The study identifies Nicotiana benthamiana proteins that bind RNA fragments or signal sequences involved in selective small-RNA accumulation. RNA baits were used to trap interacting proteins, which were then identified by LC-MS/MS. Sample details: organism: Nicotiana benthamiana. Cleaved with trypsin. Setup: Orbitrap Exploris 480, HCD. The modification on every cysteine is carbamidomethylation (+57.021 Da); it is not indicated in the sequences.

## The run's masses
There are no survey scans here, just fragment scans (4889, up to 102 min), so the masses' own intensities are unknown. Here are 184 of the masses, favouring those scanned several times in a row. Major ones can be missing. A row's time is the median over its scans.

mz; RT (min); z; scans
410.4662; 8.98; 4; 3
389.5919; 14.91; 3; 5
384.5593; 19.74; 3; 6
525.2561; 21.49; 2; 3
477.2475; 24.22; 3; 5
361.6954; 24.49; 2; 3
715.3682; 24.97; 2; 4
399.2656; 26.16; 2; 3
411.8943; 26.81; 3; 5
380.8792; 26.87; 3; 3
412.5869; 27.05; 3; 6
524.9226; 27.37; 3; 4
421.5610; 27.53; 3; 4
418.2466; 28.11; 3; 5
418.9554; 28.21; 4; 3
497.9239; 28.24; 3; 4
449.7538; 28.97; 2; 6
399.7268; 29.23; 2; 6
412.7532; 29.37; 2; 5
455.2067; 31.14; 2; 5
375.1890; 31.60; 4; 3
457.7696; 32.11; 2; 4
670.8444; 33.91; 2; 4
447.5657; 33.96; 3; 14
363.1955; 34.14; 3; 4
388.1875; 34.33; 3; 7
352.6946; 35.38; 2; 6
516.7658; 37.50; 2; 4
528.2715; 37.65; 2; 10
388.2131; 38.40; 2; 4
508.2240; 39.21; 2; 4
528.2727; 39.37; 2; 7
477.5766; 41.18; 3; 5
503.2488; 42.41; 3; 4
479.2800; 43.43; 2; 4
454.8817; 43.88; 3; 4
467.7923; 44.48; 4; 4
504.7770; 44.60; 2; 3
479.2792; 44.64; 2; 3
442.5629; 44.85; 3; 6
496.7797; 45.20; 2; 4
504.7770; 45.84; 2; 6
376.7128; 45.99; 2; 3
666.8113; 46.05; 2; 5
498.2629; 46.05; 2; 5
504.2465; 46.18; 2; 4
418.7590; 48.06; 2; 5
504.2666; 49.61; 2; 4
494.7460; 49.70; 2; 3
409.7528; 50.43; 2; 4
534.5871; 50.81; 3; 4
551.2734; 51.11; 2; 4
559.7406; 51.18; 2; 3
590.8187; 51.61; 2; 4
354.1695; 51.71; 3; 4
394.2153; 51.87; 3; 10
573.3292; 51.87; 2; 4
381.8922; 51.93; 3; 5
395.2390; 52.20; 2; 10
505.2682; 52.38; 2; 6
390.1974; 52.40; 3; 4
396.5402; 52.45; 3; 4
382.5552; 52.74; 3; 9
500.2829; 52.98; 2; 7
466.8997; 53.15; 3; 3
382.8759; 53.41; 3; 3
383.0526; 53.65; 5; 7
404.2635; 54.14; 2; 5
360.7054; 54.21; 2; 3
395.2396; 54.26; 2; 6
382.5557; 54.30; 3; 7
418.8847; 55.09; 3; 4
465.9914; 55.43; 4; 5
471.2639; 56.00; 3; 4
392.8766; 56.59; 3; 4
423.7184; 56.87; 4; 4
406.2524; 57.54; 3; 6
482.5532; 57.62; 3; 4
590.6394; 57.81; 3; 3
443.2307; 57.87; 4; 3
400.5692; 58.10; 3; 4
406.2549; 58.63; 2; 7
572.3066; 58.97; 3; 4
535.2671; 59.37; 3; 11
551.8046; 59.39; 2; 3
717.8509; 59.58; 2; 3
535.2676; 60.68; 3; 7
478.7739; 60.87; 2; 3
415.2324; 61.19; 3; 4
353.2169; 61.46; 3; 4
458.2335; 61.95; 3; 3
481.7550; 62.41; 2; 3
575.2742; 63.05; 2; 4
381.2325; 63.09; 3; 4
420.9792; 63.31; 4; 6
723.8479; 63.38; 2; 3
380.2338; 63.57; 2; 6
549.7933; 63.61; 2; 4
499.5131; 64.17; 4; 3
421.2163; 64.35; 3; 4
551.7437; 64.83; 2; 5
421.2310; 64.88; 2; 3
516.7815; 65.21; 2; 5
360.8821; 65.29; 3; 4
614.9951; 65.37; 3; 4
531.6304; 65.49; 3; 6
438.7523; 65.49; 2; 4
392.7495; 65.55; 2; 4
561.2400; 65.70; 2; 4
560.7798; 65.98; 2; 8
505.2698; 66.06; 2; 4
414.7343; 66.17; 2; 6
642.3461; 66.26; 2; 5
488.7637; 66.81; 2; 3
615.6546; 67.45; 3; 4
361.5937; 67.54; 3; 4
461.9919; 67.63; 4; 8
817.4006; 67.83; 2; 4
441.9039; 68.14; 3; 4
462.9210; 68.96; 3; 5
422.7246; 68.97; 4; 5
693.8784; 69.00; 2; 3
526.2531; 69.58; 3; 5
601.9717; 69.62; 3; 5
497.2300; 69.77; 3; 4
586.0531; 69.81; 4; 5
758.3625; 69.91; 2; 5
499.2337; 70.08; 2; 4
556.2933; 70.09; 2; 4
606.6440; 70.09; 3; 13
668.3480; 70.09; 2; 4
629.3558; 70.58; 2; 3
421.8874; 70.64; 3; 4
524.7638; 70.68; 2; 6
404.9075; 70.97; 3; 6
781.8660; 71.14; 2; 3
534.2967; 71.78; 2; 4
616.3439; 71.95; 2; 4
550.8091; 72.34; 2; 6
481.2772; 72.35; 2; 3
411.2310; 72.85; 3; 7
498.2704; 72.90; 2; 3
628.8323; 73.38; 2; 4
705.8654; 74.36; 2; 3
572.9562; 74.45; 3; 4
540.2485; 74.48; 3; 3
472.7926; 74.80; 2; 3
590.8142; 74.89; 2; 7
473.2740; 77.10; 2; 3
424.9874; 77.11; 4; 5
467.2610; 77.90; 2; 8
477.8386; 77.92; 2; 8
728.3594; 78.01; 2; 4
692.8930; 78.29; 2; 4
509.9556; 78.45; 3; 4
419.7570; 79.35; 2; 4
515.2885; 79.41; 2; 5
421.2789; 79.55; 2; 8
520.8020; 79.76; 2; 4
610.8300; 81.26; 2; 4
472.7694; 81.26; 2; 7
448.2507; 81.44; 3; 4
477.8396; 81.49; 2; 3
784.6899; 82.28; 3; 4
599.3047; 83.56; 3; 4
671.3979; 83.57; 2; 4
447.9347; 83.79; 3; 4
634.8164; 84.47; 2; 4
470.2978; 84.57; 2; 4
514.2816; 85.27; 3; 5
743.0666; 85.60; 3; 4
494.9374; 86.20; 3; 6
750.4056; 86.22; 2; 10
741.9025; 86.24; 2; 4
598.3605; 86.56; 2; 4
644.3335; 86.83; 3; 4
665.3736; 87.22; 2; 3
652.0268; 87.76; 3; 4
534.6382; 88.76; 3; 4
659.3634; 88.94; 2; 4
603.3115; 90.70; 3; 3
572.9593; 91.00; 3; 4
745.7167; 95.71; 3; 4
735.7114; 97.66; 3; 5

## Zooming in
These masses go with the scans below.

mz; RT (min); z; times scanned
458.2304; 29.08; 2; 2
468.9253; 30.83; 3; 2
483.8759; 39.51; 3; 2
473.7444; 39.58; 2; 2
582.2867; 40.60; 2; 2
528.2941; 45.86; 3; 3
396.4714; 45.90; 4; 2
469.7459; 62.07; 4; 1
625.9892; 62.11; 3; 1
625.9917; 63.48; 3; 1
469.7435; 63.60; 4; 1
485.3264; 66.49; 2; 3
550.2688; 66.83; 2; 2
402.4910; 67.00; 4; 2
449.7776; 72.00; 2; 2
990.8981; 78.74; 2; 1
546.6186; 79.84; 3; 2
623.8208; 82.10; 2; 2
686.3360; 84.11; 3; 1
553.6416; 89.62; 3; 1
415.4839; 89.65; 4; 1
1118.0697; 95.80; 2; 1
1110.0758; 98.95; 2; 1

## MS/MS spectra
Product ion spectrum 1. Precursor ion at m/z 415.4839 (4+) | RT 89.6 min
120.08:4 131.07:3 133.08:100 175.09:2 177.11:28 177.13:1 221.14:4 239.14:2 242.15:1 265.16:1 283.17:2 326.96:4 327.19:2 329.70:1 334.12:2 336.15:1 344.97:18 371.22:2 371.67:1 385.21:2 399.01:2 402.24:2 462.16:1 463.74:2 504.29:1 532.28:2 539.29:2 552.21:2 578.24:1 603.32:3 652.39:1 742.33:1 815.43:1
Peptide call: RVEFALQYIHGIGR
Confidence in the match: 0.90
Assigned peaks: {"120.08": "b2-NH3^2+", "239.14": "b2-NH3", "385.21": "b3", "402.24": "y4", "463.74": "y8-NH3^2+", "504.29": "a4", "532.28": "b4", "539.29": "y5", "603.32": "b5"}

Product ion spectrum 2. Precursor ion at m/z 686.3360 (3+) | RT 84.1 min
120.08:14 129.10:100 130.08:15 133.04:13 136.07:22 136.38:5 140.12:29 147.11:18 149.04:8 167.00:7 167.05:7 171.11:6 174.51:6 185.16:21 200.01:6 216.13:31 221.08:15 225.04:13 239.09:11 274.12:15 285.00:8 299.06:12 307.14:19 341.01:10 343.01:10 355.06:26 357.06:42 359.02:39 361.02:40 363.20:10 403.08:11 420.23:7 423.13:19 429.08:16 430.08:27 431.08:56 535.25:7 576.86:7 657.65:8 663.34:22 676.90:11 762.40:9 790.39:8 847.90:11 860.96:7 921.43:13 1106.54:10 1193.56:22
Peptide call: SKFDCLLSSEQVKDLCK
Confidence in the match: 0.90
Assigned peaks: {"120.08": "Imm-F", "129.10": "y1-H2O", "130.08": "y1-NH3", "133.04": "Imm-C(cam)", "147.11": "y1", "216.13": "b2", "307.14": "y2", "363.20": "b3", "420.23": "y3", "423.13": "int FDC", "535.25": "y4", "663.34": "y5", "762.40": "y6", "790.39": "y13^2+", "847.90": "y14^2+", "921.43": "y15^2+", "1106.54": "y9", "1193.56": "y10"}

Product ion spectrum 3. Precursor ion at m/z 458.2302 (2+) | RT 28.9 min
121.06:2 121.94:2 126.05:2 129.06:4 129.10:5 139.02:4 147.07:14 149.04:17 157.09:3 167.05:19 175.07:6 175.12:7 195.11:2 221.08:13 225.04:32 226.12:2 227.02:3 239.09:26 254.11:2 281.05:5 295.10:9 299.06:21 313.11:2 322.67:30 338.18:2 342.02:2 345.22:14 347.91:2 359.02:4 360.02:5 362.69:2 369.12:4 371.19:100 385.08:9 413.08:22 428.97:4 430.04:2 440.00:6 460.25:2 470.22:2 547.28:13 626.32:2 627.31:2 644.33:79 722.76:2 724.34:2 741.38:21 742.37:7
Peptide call: SSPPSDGIR
Confidence in the match: 0.99
Assigned peaks: {"147.07": "a2", "175.07": "b2", "175.12": "y1", "195.11": "int PP", "254.11": "b3-H2O", "322.67": "y6^2+", "345.22": "y3", "371.19": "y7^2+", "460.25": "y4", "470.22": "int PSDGI", "547.28": "y5", "626.32": "y6-H2O", "627.31": "y6-NH3", "644.33": "y6", "741.38": "y7"}

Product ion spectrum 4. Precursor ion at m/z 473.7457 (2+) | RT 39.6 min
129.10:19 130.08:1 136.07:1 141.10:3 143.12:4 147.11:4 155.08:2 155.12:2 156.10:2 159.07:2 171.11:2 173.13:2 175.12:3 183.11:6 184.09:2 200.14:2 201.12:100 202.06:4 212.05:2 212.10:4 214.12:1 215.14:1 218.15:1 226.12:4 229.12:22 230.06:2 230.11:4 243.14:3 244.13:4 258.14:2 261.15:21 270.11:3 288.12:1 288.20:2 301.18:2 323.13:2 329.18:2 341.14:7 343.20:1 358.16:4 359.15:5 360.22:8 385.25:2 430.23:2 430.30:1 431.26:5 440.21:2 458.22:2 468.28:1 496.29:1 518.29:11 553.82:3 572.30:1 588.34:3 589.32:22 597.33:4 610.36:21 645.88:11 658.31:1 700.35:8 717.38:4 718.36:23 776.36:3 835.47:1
Peptide call: DLEASAVNK
Confidence in the match: 0.99
Assigned peaks: {"129.10": "y1-H2O", "130.08": "y1-NH3", "143.12": "int AV-CO", "147.11": "y1", "159.07": "int AS", "171.11": "int AV", "201.12": "a2", "214.12": "int VN", "229.12": "b2", "244.13": "y2-NH3", "258.14": "int SAV", "261.15": "y2", "270.11": "int EAS-H2O", "288.12": "int EAS", "329.18": "int ASAV", "343.20": "y3-NH3", "358.16": "b3", "359.15": "int EASA", "360.22": "y3", "431.26": "y4", "518.29": "y5", "572.30": "y6-NH3", "589.32": "y6", "700.35": "y7-H2O", "718.36": "y7"}

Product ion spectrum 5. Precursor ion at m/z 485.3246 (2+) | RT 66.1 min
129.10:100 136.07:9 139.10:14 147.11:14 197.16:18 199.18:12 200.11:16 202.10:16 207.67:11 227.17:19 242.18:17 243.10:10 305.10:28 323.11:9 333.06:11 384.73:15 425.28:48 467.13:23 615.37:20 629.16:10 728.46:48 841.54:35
Peptide call: no confident match

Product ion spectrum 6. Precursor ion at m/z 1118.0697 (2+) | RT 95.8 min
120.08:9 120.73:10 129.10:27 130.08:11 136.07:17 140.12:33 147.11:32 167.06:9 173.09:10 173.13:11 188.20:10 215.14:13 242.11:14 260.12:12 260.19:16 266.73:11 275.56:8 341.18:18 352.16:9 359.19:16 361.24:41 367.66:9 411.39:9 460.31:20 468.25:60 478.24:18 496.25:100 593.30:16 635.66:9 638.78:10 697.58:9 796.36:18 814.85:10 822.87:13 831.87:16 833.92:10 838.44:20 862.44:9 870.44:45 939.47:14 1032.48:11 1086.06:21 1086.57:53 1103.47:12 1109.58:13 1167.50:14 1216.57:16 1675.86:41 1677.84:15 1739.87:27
Peptide call: TASVHPPYFEM(ox)ISDAIVTLK
Confidence in the match: 0.99
Assigned peaks: {"120.08": "Imm-F", "129.10": "y1-H2O", "130.08": "y1-NH3", "136.07": "Imm-Y", "147.11": "y1", "173.09": "b2", "215.14": "int TL", "242.11": "b3-H2O", "260.12": "b3", "260.19": "y2", "341.18": "b4-H2O", "359.19": "b4", "361.24": "y3", "460.31": "y4", "468.25": "a5", "478.24": "b5-H2O", "496.25": "b5", "593.30": "b6", "638.78": "b11^2+", "796.36": "b14^2+", "822.87": "b15-H2O^2+", "831.87": "b15^2+", "838.44": "y15-CH4SO^2+", "870.44": "y15^2+", "1086.06": "precursor-CH4SO^2+", "1086.57": "precursor-CH4SO^2+ iso1", "1675.86": "y15-CH4SO", "1739.87": "y15"}

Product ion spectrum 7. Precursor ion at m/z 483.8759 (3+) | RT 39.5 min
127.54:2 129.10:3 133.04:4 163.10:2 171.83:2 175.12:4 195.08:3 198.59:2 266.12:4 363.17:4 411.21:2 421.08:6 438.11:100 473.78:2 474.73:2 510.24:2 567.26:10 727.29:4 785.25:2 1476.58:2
Peptide call: GHAAGQGGSCGFGMR
Confidence in the match: 0.99
Assigned peaks: {"133.04": "Imm-C(cam)", "175.12": "y1", "195.08": "b2", "266.12": "b3", "363.17": "y3", "510.24": "y4", "567.26": "y5", "727.29": "y6"}

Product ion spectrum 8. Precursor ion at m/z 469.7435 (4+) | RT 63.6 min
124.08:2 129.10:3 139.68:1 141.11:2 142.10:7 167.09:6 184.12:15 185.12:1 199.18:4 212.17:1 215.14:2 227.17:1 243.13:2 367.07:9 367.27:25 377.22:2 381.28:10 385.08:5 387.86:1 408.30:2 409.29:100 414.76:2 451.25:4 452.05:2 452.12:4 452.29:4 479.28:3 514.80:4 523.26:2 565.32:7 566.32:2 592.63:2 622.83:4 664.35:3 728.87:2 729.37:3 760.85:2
Peptide call: ILEEM(ox)DTAEKALQRGR
Confidence in the match: 0.90
Assigned peaks: {"199.18": "a2", "227.17": "b2", "377.22": "y10^3+", "414.76": "y7^2+", "479.28": "y8^2+", "514.80": "y9^2+", "565.32": "y10^2+", "622.83": "y11^2+"}

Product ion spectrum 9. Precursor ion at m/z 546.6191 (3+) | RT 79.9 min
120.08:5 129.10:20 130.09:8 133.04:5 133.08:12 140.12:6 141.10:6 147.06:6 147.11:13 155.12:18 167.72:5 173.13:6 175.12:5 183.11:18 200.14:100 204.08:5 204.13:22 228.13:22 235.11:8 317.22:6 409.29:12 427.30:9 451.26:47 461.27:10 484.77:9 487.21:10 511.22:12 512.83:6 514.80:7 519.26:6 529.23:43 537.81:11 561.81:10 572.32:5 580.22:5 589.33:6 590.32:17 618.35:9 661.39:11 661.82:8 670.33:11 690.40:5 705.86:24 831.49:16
Peptide call: NIACGPGHGISIGSLGK
Confidence in the match: 0.99
Assigned peaks: {"129.10": "y1-H2O", "130.09": "y1-NH3", "133.04": "Imm-C(cam)", "147.11": "y1", "200.14": "a2", "204.13": "y2", "228.13": "b2", "317.22": "y3", "461.27": "y5", "484.77": "y10^2+", "561.81": "y12^2+", "590.32": "y13^2+", "661.39": "y7", "661.82": "y14-NH3^2+", "670.33": "y14^2+", "705.86": "y15^2+", "831.49": "y9"}

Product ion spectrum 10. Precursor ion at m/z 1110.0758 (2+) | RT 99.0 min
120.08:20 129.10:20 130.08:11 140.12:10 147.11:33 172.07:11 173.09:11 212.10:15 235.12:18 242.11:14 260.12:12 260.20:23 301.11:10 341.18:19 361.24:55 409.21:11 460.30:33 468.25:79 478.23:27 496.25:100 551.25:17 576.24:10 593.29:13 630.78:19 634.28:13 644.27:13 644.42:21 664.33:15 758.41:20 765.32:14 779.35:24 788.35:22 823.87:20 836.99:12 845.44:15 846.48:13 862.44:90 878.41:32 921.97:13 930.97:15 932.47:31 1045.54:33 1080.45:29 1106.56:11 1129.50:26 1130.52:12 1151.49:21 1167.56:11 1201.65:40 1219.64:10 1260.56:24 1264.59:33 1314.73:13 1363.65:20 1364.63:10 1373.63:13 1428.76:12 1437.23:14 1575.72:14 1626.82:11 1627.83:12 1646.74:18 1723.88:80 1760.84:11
Compared with scan 6, this peptide measures about 15.99 Da lighter. Shared peaks include scan 6's b2, b3, b5, b6, y1, y2, y3 and y4. Moved by the same mass, divided by the ion's charge: scan 6's b11^2+ to 630.78, b14^2+ to 788.35, b15^2+ to 823.87, y15 to 1723.88, y15^2+ to 862.44.
Peptide call: TASVHPPYFEMISDAIVTLK
Confidence in the match: 0.99
Assigned peaks: {"120.08": "Imm-F", "129.10": "y1-H2O", "130.08": "y1-NH3", "147.11": "y1", "173.09": "b2", "235.12": "int HP", "242.11": "b3-H2O", "260.12": "b3", "260.20": "y2", "341.18": "b4-H2O", "361.24": "y3", "460.30": "y4", "468.25": "a5", "478.23": "b5-H2O", "496.25": "b5", "593.29": "b6", "630.78": "b11^2+", "634.28": "int PPYFE", "644.42": "y6", "765.32": "int PPYFEM", "779.35": "b14-H2O^2+", "788.35": "b14^2+", "823.87": "b15^2+", "846.48": "y8", "862.44": "y15^2+", "921.97": "y16-H2O^2+", "930.97": "y16^2+", "1129.50": "b10", "1201.65": "y11-H2O", "1219.64": "y11", "1260.56": "b11", "1373.63": "b12", "1575.72": "b14", "1626.82": "y14", "1627.83": "y14 iso1", "1646.74": "b15", "1723.88": "y15"}

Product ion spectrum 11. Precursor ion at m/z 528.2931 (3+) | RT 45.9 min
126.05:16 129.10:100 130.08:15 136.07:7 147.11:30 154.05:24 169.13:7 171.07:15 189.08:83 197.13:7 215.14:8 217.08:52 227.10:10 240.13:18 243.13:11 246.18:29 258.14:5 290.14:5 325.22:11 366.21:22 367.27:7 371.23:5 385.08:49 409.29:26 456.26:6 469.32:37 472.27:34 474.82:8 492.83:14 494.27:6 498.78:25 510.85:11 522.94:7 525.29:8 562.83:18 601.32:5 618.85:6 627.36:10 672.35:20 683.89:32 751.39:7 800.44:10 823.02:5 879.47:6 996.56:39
Peptide call: SELEKPVKAEPEVK
Confidence in the match: 0.99
Assigned peaks: {"129.10": "y1-H2O", "130.08": "y1-NH3", "147.11": "y1", "169.13": "int PV-CO", "189.08": "a2", "197.13": "int PV", "215.14": "int EL-CO", "217.08": "b2", "227.10": "int EP", "240.13": "int EK-H2O", "243.13": "int EL", "246.18": "y2", "258.14": "int EK", "325.22": "int KPV", "371.23": "int LEK", "456.26": "b8^2+", "472.27": "y4", "498.78": "y9^2+", "562.83": "y10^2+", "601.32": "y5", "618.85": "y11-NH3^2+", "627.36": "y11^2+", "672.35": "y6", "683.89": "y12^2+", "800.44": "y7", "996.56": "y9"}

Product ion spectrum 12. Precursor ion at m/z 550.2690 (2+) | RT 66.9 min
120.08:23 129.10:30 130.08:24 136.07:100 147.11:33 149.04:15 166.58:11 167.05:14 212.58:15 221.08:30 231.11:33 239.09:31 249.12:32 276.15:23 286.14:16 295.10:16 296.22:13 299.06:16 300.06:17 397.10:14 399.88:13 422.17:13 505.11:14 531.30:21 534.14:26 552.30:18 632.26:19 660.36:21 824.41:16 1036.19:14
Peptide call: unidentified

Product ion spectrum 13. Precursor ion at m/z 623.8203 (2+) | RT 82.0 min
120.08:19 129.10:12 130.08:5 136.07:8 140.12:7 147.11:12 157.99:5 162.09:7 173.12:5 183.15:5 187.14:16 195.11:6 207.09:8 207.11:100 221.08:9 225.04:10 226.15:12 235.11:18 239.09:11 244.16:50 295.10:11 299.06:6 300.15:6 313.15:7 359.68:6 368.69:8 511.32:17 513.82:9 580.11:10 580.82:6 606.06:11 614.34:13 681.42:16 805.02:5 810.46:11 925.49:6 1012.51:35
Peptide call: SFSDEGLGPIPK
Confidence in the match: 0.70
Alternative assignments: SFSDEGIGPIPK 0.30
Assigned peaks (top candidate): {"120.08": "Imm-F", "129.10": "y1-H2O", "130.08": "y1-NH3", "147.11": "y1", "207.11": "a2", "226.15": "y2-H2O", "235.11": "b2", "244.16": "y2", "511.32": "y5", "681.42": "y7", "810.46": "y8", "925.49": "y9", "1012.51": "y10"}

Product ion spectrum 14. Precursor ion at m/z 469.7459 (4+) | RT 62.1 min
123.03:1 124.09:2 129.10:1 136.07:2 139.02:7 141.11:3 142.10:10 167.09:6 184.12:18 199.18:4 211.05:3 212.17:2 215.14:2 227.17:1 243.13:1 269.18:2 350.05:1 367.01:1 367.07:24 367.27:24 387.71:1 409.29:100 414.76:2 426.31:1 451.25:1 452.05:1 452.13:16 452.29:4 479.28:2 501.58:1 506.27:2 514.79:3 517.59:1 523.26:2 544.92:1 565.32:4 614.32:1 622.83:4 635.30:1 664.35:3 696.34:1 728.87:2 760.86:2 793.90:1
Same precursor as scan 8, but 2 min earlier. Shared peaks include that scan's b2, y7^2+, y8^2+, y9^2+, y10^2+ and y11^2+.
Peptide call: ILEEM(ox)DTAEKALQRGR
Confidence in the match: 0.90
Assigned peaks: {"199.18": "a2", "227.17": "b2", "414.76": "y7^2+", "479.28": "y8^2+", "514.79": "y9^2+", "565.32": "y10^2+", "614.32": "y11-NH3^2+", "622.83": "y11^2+", "664.35": "y12-CH4SO^2+", "696.34": "y12^2+", "728.87": "y13-CH4SO^2+", "760.86": "y13^2+"}

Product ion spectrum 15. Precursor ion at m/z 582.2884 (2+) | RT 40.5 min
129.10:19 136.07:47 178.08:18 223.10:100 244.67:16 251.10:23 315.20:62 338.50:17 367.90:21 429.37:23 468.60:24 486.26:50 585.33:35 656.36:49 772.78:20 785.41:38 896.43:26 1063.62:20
Peptide call: SYQEAVGNPAK
Confidence in the match: 0.99
Assigned peaks: {"129.10": "y1-H2O", "136.07": "Imm-Y", "223.10": "a2", "251.10": "b2", "315.20": "y3", "486.26": "y5", "585.33": "y6", "656.36": "y7", "785.41": "y8", "896.43": "y9-NH3"}

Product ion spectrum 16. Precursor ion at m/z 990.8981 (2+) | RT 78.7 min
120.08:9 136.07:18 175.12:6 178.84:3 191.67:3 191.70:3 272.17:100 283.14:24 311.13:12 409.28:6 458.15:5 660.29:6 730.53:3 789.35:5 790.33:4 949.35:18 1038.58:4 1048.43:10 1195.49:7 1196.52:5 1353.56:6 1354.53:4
Peptide call: YFSDDGTFVCEGESDPR
Confidence in the match: 0.99
Assigned peaks: {"120.08": "Imm-F", "136.07": "Imm-Y", "175.12": "y1", "272.17": "y2", "283.14": "a2", "311.13": "b2", "660.29": "y6", "949.35": "y8", "1048.43": "y9", "1195.49": "y10", "1353.56": "y12"}

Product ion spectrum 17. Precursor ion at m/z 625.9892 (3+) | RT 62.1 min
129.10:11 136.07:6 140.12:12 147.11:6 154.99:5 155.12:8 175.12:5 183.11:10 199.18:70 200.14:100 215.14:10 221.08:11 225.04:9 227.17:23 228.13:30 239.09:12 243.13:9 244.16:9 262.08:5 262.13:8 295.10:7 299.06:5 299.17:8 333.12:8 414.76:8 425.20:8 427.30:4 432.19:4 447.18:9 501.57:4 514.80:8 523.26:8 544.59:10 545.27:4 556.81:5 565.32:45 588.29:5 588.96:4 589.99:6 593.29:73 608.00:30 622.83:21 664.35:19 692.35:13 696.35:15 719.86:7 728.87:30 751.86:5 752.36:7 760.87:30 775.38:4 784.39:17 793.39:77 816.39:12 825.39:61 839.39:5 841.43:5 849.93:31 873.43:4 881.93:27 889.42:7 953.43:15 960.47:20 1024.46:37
Same neutral mass as scan 8, at another charge. Shared peaks include scan 8's b2, y7^2+, y9^2+, y10^2+ and y11^2+.
Peptide call: ILEEM(ox)DTAEKALQRGR
Confidence in the match: 0.99
Assigned peaks: {"175.12": "y1", "199.18": "a2", "227.17": "b2", "414.76": "y7^2+", "514.80": "y9^2+", "556.81": "y10-NH3^2+", "565.32": "y10^2+", "588.29": "y15^3+", "622.83": "y11^2+", "664.35": "y12-CH4SO^2+", "696.35": "y12^2+", "728.87": "y13-CH4SO^2+", "751.86": "y13-H2O^2+", "752.36": "y13-NH3^2+", "760.87": "y13^2+", "793.39": "y14-CH4SO^2+", "816.39": "y14-H2O^2+", "825.39": "y14^2+", "849.93": "y15-CH4SO^2+", "881.93": "y15^2+"}

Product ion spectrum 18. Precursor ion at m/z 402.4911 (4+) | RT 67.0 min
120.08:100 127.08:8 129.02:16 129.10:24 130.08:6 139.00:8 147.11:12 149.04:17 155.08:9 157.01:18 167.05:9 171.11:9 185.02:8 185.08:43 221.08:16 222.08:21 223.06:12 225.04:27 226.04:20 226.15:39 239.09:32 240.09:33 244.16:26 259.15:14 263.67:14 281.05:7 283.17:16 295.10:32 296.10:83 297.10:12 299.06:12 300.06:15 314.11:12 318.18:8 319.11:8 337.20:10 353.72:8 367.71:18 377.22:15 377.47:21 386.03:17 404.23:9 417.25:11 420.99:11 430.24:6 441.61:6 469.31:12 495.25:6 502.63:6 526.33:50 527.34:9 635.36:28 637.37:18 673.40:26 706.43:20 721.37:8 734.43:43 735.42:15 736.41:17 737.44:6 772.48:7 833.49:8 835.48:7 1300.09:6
Peptide call: TPLRPGGGVVFGPKPK
Confidence in the match: 0.99
Assigned peaks: {"120.08": "Imm-F", "129.10": "y1-H2O", "130.08": "y1-NH3", "147.11": "y1", "171.11": "a2", "226.15": "y2-H2O", "244.16": "y2", "263.67": "y5^2+", "283.17": "b5^2+", "337.20": "y6^2+", "377.22": "y15^4+", "377.47": "y15^4+ iso1", "430.24": "int FGPK", "469.31": "y4", "502.63": "y15^3+", "526.33": "y5", "673.40": "y6", "736.41": "b8", "772.48": "y7", "835.48": "b9"}

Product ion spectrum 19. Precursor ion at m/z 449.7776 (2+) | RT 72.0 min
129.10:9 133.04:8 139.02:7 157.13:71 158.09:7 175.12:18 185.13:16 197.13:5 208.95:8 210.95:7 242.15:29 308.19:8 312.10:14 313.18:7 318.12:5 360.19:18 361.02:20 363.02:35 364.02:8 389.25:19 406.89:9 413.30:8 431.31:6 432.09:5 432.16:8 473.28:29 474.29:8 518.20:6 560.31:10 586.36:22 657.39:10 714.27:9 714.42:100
Peptide call: AIGAILGQR
Confidence in the match: 0.99
Assigned peaks: {"157.13": "a2", "158.09": "y1-NH3", "175.12": "y1", "185.13": "b2", "242.15": "b3", "313.18": "b4", "360.19": "y3", "473.28": "y4", "586.36": "y5", "657.39": "y6", "714.42": "y7"}

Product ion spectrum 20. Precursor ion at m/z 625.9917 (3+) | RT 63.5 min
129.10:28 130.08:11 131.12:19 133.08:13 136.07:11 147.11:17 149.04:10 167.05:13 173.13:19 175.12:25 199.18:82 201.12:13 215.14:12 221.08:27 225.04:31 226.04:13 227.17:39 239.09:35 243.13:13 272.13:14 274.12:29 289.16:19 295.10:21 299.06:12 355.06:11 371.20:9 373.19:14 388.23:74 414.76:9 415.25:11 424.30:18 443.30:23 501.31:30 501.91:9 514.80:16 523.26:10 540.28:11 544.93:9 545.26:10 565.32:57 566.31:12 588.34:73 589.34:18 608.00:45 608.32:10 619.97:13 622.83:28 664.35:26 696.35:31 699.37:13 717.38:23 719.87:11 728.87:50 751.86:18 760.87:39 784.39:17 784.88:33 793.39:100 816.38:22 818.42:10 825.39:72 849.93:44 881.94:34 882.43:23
Same neutral mass as scan 14, at another charge. Shared peaks include that scan's b2, y7^2+, y9^2+, y10^2+, y11^2+, y12^2+ and y13^2+.
Peptide call: ILEEM(ox)DTAEKALQRGR
Confidence in the match: 0.99
Assigned peaks: {"175.12": "y1", "199.18": "a2", "227.17": "b2", "414.76": "y7^2+", "514.80": "y9^2+", "565.32": "y10^2+", "622.83": "y11^2+", "664.35": "y12-CH4SO^2+", "696.35": "y12^2+", "728.87": "y13-CH4SO^2+", "751.86": "y13-H2O^2+", "760.87": "y13^2+", "793.39": "y14-CH4SO^2+", "816.38": "y14-H2O^2+", "825.39": "y14^2+"}

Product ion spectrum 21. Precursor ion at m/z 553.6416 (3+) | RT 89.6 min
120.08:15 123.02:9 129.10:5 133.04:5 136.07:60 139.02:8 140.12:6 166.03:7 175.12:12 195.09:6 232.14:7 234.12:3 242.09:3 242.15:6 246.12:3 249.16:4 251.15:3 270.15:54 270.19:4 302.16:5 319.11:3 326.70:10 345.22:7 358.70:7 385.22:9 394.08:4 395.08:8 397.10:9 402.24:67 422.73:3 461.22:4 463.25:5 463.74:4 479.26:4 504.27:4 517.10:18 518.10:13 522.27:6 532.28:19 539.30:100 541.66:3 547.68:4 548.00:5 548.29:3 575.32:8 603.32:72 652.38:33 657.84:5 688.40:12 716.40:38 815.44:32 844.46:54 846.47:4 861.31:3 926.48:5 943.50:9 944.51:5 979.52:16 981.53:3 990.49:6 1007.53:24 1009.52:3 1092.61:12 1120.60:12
The same neutral mass as scan 1, in a different charge state and at about the same time. The peaks in common include that scan's b3, b4, b5, y4 and y5.
Peptide call: RVEFALQYIHGIGR
Confidence in the match: 0.99
Assigned peaks: {"120.08": "b2-NH3^2+", "136.07": "Imm-Y", "175.12": "y1", "195.09": "int HG", "232.14": "y2", "242.15": "int LQ", "251.15": "int IH", "270.15": "y5^2+", "302.16": "b5^2+", "326.70": "y6^2+", "345.22": "y3", "358.70": "b6^2+", "385.22": "b3", "402.24": "y4", "422.73": "b7^2+", "463.74": "y8-NH3^2+", "522.27": "y5-NH3", "532.28": "b4", "539.30": "y5", "575.32": "a5", "603.32": "b5", "652.38": "y6", "657.84": "b11^2+", "688.40": "a6", "716.40": "b6", "815.44": "y7", "844.46": "b7", "926.48": "y8-NH3", "943.50": "y8", "979.52": "a8", "990.49": "b8-NH3", "1007.53": "b8", "1092.61": "a9", "1120.60": "b9"}

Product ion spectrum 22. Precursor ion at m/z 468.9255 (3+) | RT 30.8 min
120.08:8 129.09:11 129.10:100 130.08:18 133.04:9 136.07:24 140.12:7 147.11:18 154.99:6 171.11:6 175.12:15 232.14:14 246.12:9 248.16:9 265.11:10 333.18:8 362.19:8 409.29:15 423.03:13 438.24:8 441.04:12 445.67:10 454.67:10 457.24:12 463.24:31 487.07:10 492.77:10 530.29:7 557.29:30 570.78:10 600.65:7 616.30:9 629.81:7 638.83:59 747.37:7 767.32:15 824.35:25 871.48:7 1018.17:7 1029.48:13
Peptide call: KYELGRQPANTK
Confidence in the match: 0.99
Assigned peaks: {"129.10": "y1-H2O", "130.08": "y1-NH3", "136.07": "Imm-Y", "147.11": "y1", "248.16": "y2", "362.19": "y3", "438.24": "b7^2+", "463.24": "precursor-NH3^3+", "492.77": "y9^2+", "530.29": "y5", "557.29": "y10^2+", "570.78": "b10-NH3^2+", "629.81": "b11^2+", "638.83": "y11^2+", "871.48": "y8"}

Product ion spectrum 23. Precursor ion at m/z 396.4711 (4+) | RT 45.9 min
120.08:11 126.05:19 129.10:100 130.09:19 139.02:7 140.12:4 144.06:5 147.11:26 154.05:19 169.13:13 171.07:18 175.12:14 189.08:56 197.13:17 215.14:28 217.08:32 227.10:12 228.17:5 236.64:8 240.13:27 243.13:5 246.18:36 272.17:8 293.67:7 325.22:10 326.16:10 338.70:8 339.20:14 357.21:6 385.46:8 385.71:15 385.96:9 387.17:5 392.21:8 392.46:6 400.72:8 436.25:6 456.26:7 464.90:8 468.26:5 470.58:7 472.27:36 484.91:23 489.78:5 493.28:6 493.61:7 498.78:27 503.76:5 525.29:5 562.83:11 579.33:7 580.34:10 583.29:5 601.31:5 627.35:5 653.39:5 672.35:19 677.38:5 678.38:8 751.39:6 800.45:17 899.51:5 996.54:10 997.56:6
Same neutral mass as scan 11, at another charge and at about the same time. Recurring here: scan 11's y2, y4, y5, y6, y7, y9^2+, y10^2+ and y11^2+.
Peptide call: SELEKPVKAEPEVK
Confidence in the match: 0.99
Assigned peaks: {"129.10": "y1-H2O", "130.09": "y1-NH3", "147.11": "y1", "189.08": "a2", "217.08": "b2", "228.17": "y2-H2O", "236.64": "y4^2+", "246.18": "y2", "325.22": "int KPV", "326.16": "int PEV", "357.21": "y3-H2O", "392.21": "b7^2+", "400.72": "y7^2+", "456.26": "b8^2+", "472.27": "y4", "489.78": "y9-H2O^2+", "498.78": "y9^2+", "562.83": "y10^2+", "583.29": "y5-H2O", "601.31": "y5", "627.35": "y11^2+", "672.35": "y6", "800.45": "y7", "899.51": "y8"}

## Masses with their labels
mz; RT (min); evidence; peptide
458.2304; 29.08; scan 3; SSPPSDGIR
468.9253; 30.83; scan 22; KYELGRQPANTK
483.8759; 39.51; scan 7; GHAAGQGGSCGFGMR
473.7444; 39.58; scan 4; DLEASAVNK
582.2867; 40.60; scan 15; SYQEAVGNPAK
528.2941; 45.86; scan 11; SELEKPVKAEPEVK
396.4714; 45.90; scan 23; SELEKPVKAEPEVK
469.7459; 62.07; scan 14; ILEEM(ox)DTAEKALQRGR
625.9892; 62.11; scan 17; ILEEM(ox)DTAEKALQRGR
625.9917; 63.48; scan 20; ILEEM(ox)DTAEKALQRGR
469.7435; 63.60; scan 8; ILEEM(ox)DTAEKALQRGR
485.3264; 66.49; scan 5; unassigned
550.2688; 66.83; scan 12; unassigned
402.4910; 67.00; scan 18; TPLRPGGGVVFGPKPK
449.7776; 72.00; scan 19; AIGAILGQR
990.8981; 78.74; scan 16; YFSDDGTFVCEGESDPR
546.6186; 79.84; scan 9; NIACGPGHGISIGSLGK
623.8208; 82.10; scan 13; SFSDEGLGPIPK (I or L uncertain)
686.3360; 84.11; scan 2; SKFDCLLSSEQVKDLCK
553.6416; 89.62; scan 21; RVEFALQYIHGIGR
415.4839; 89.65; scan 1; RVEFALQYIHGIGR
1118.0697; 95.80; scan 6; TASVHPPYFEM(ox)ISDAIVTLK
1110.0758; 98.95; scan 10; TASVHPPYFEMISDAIVTLK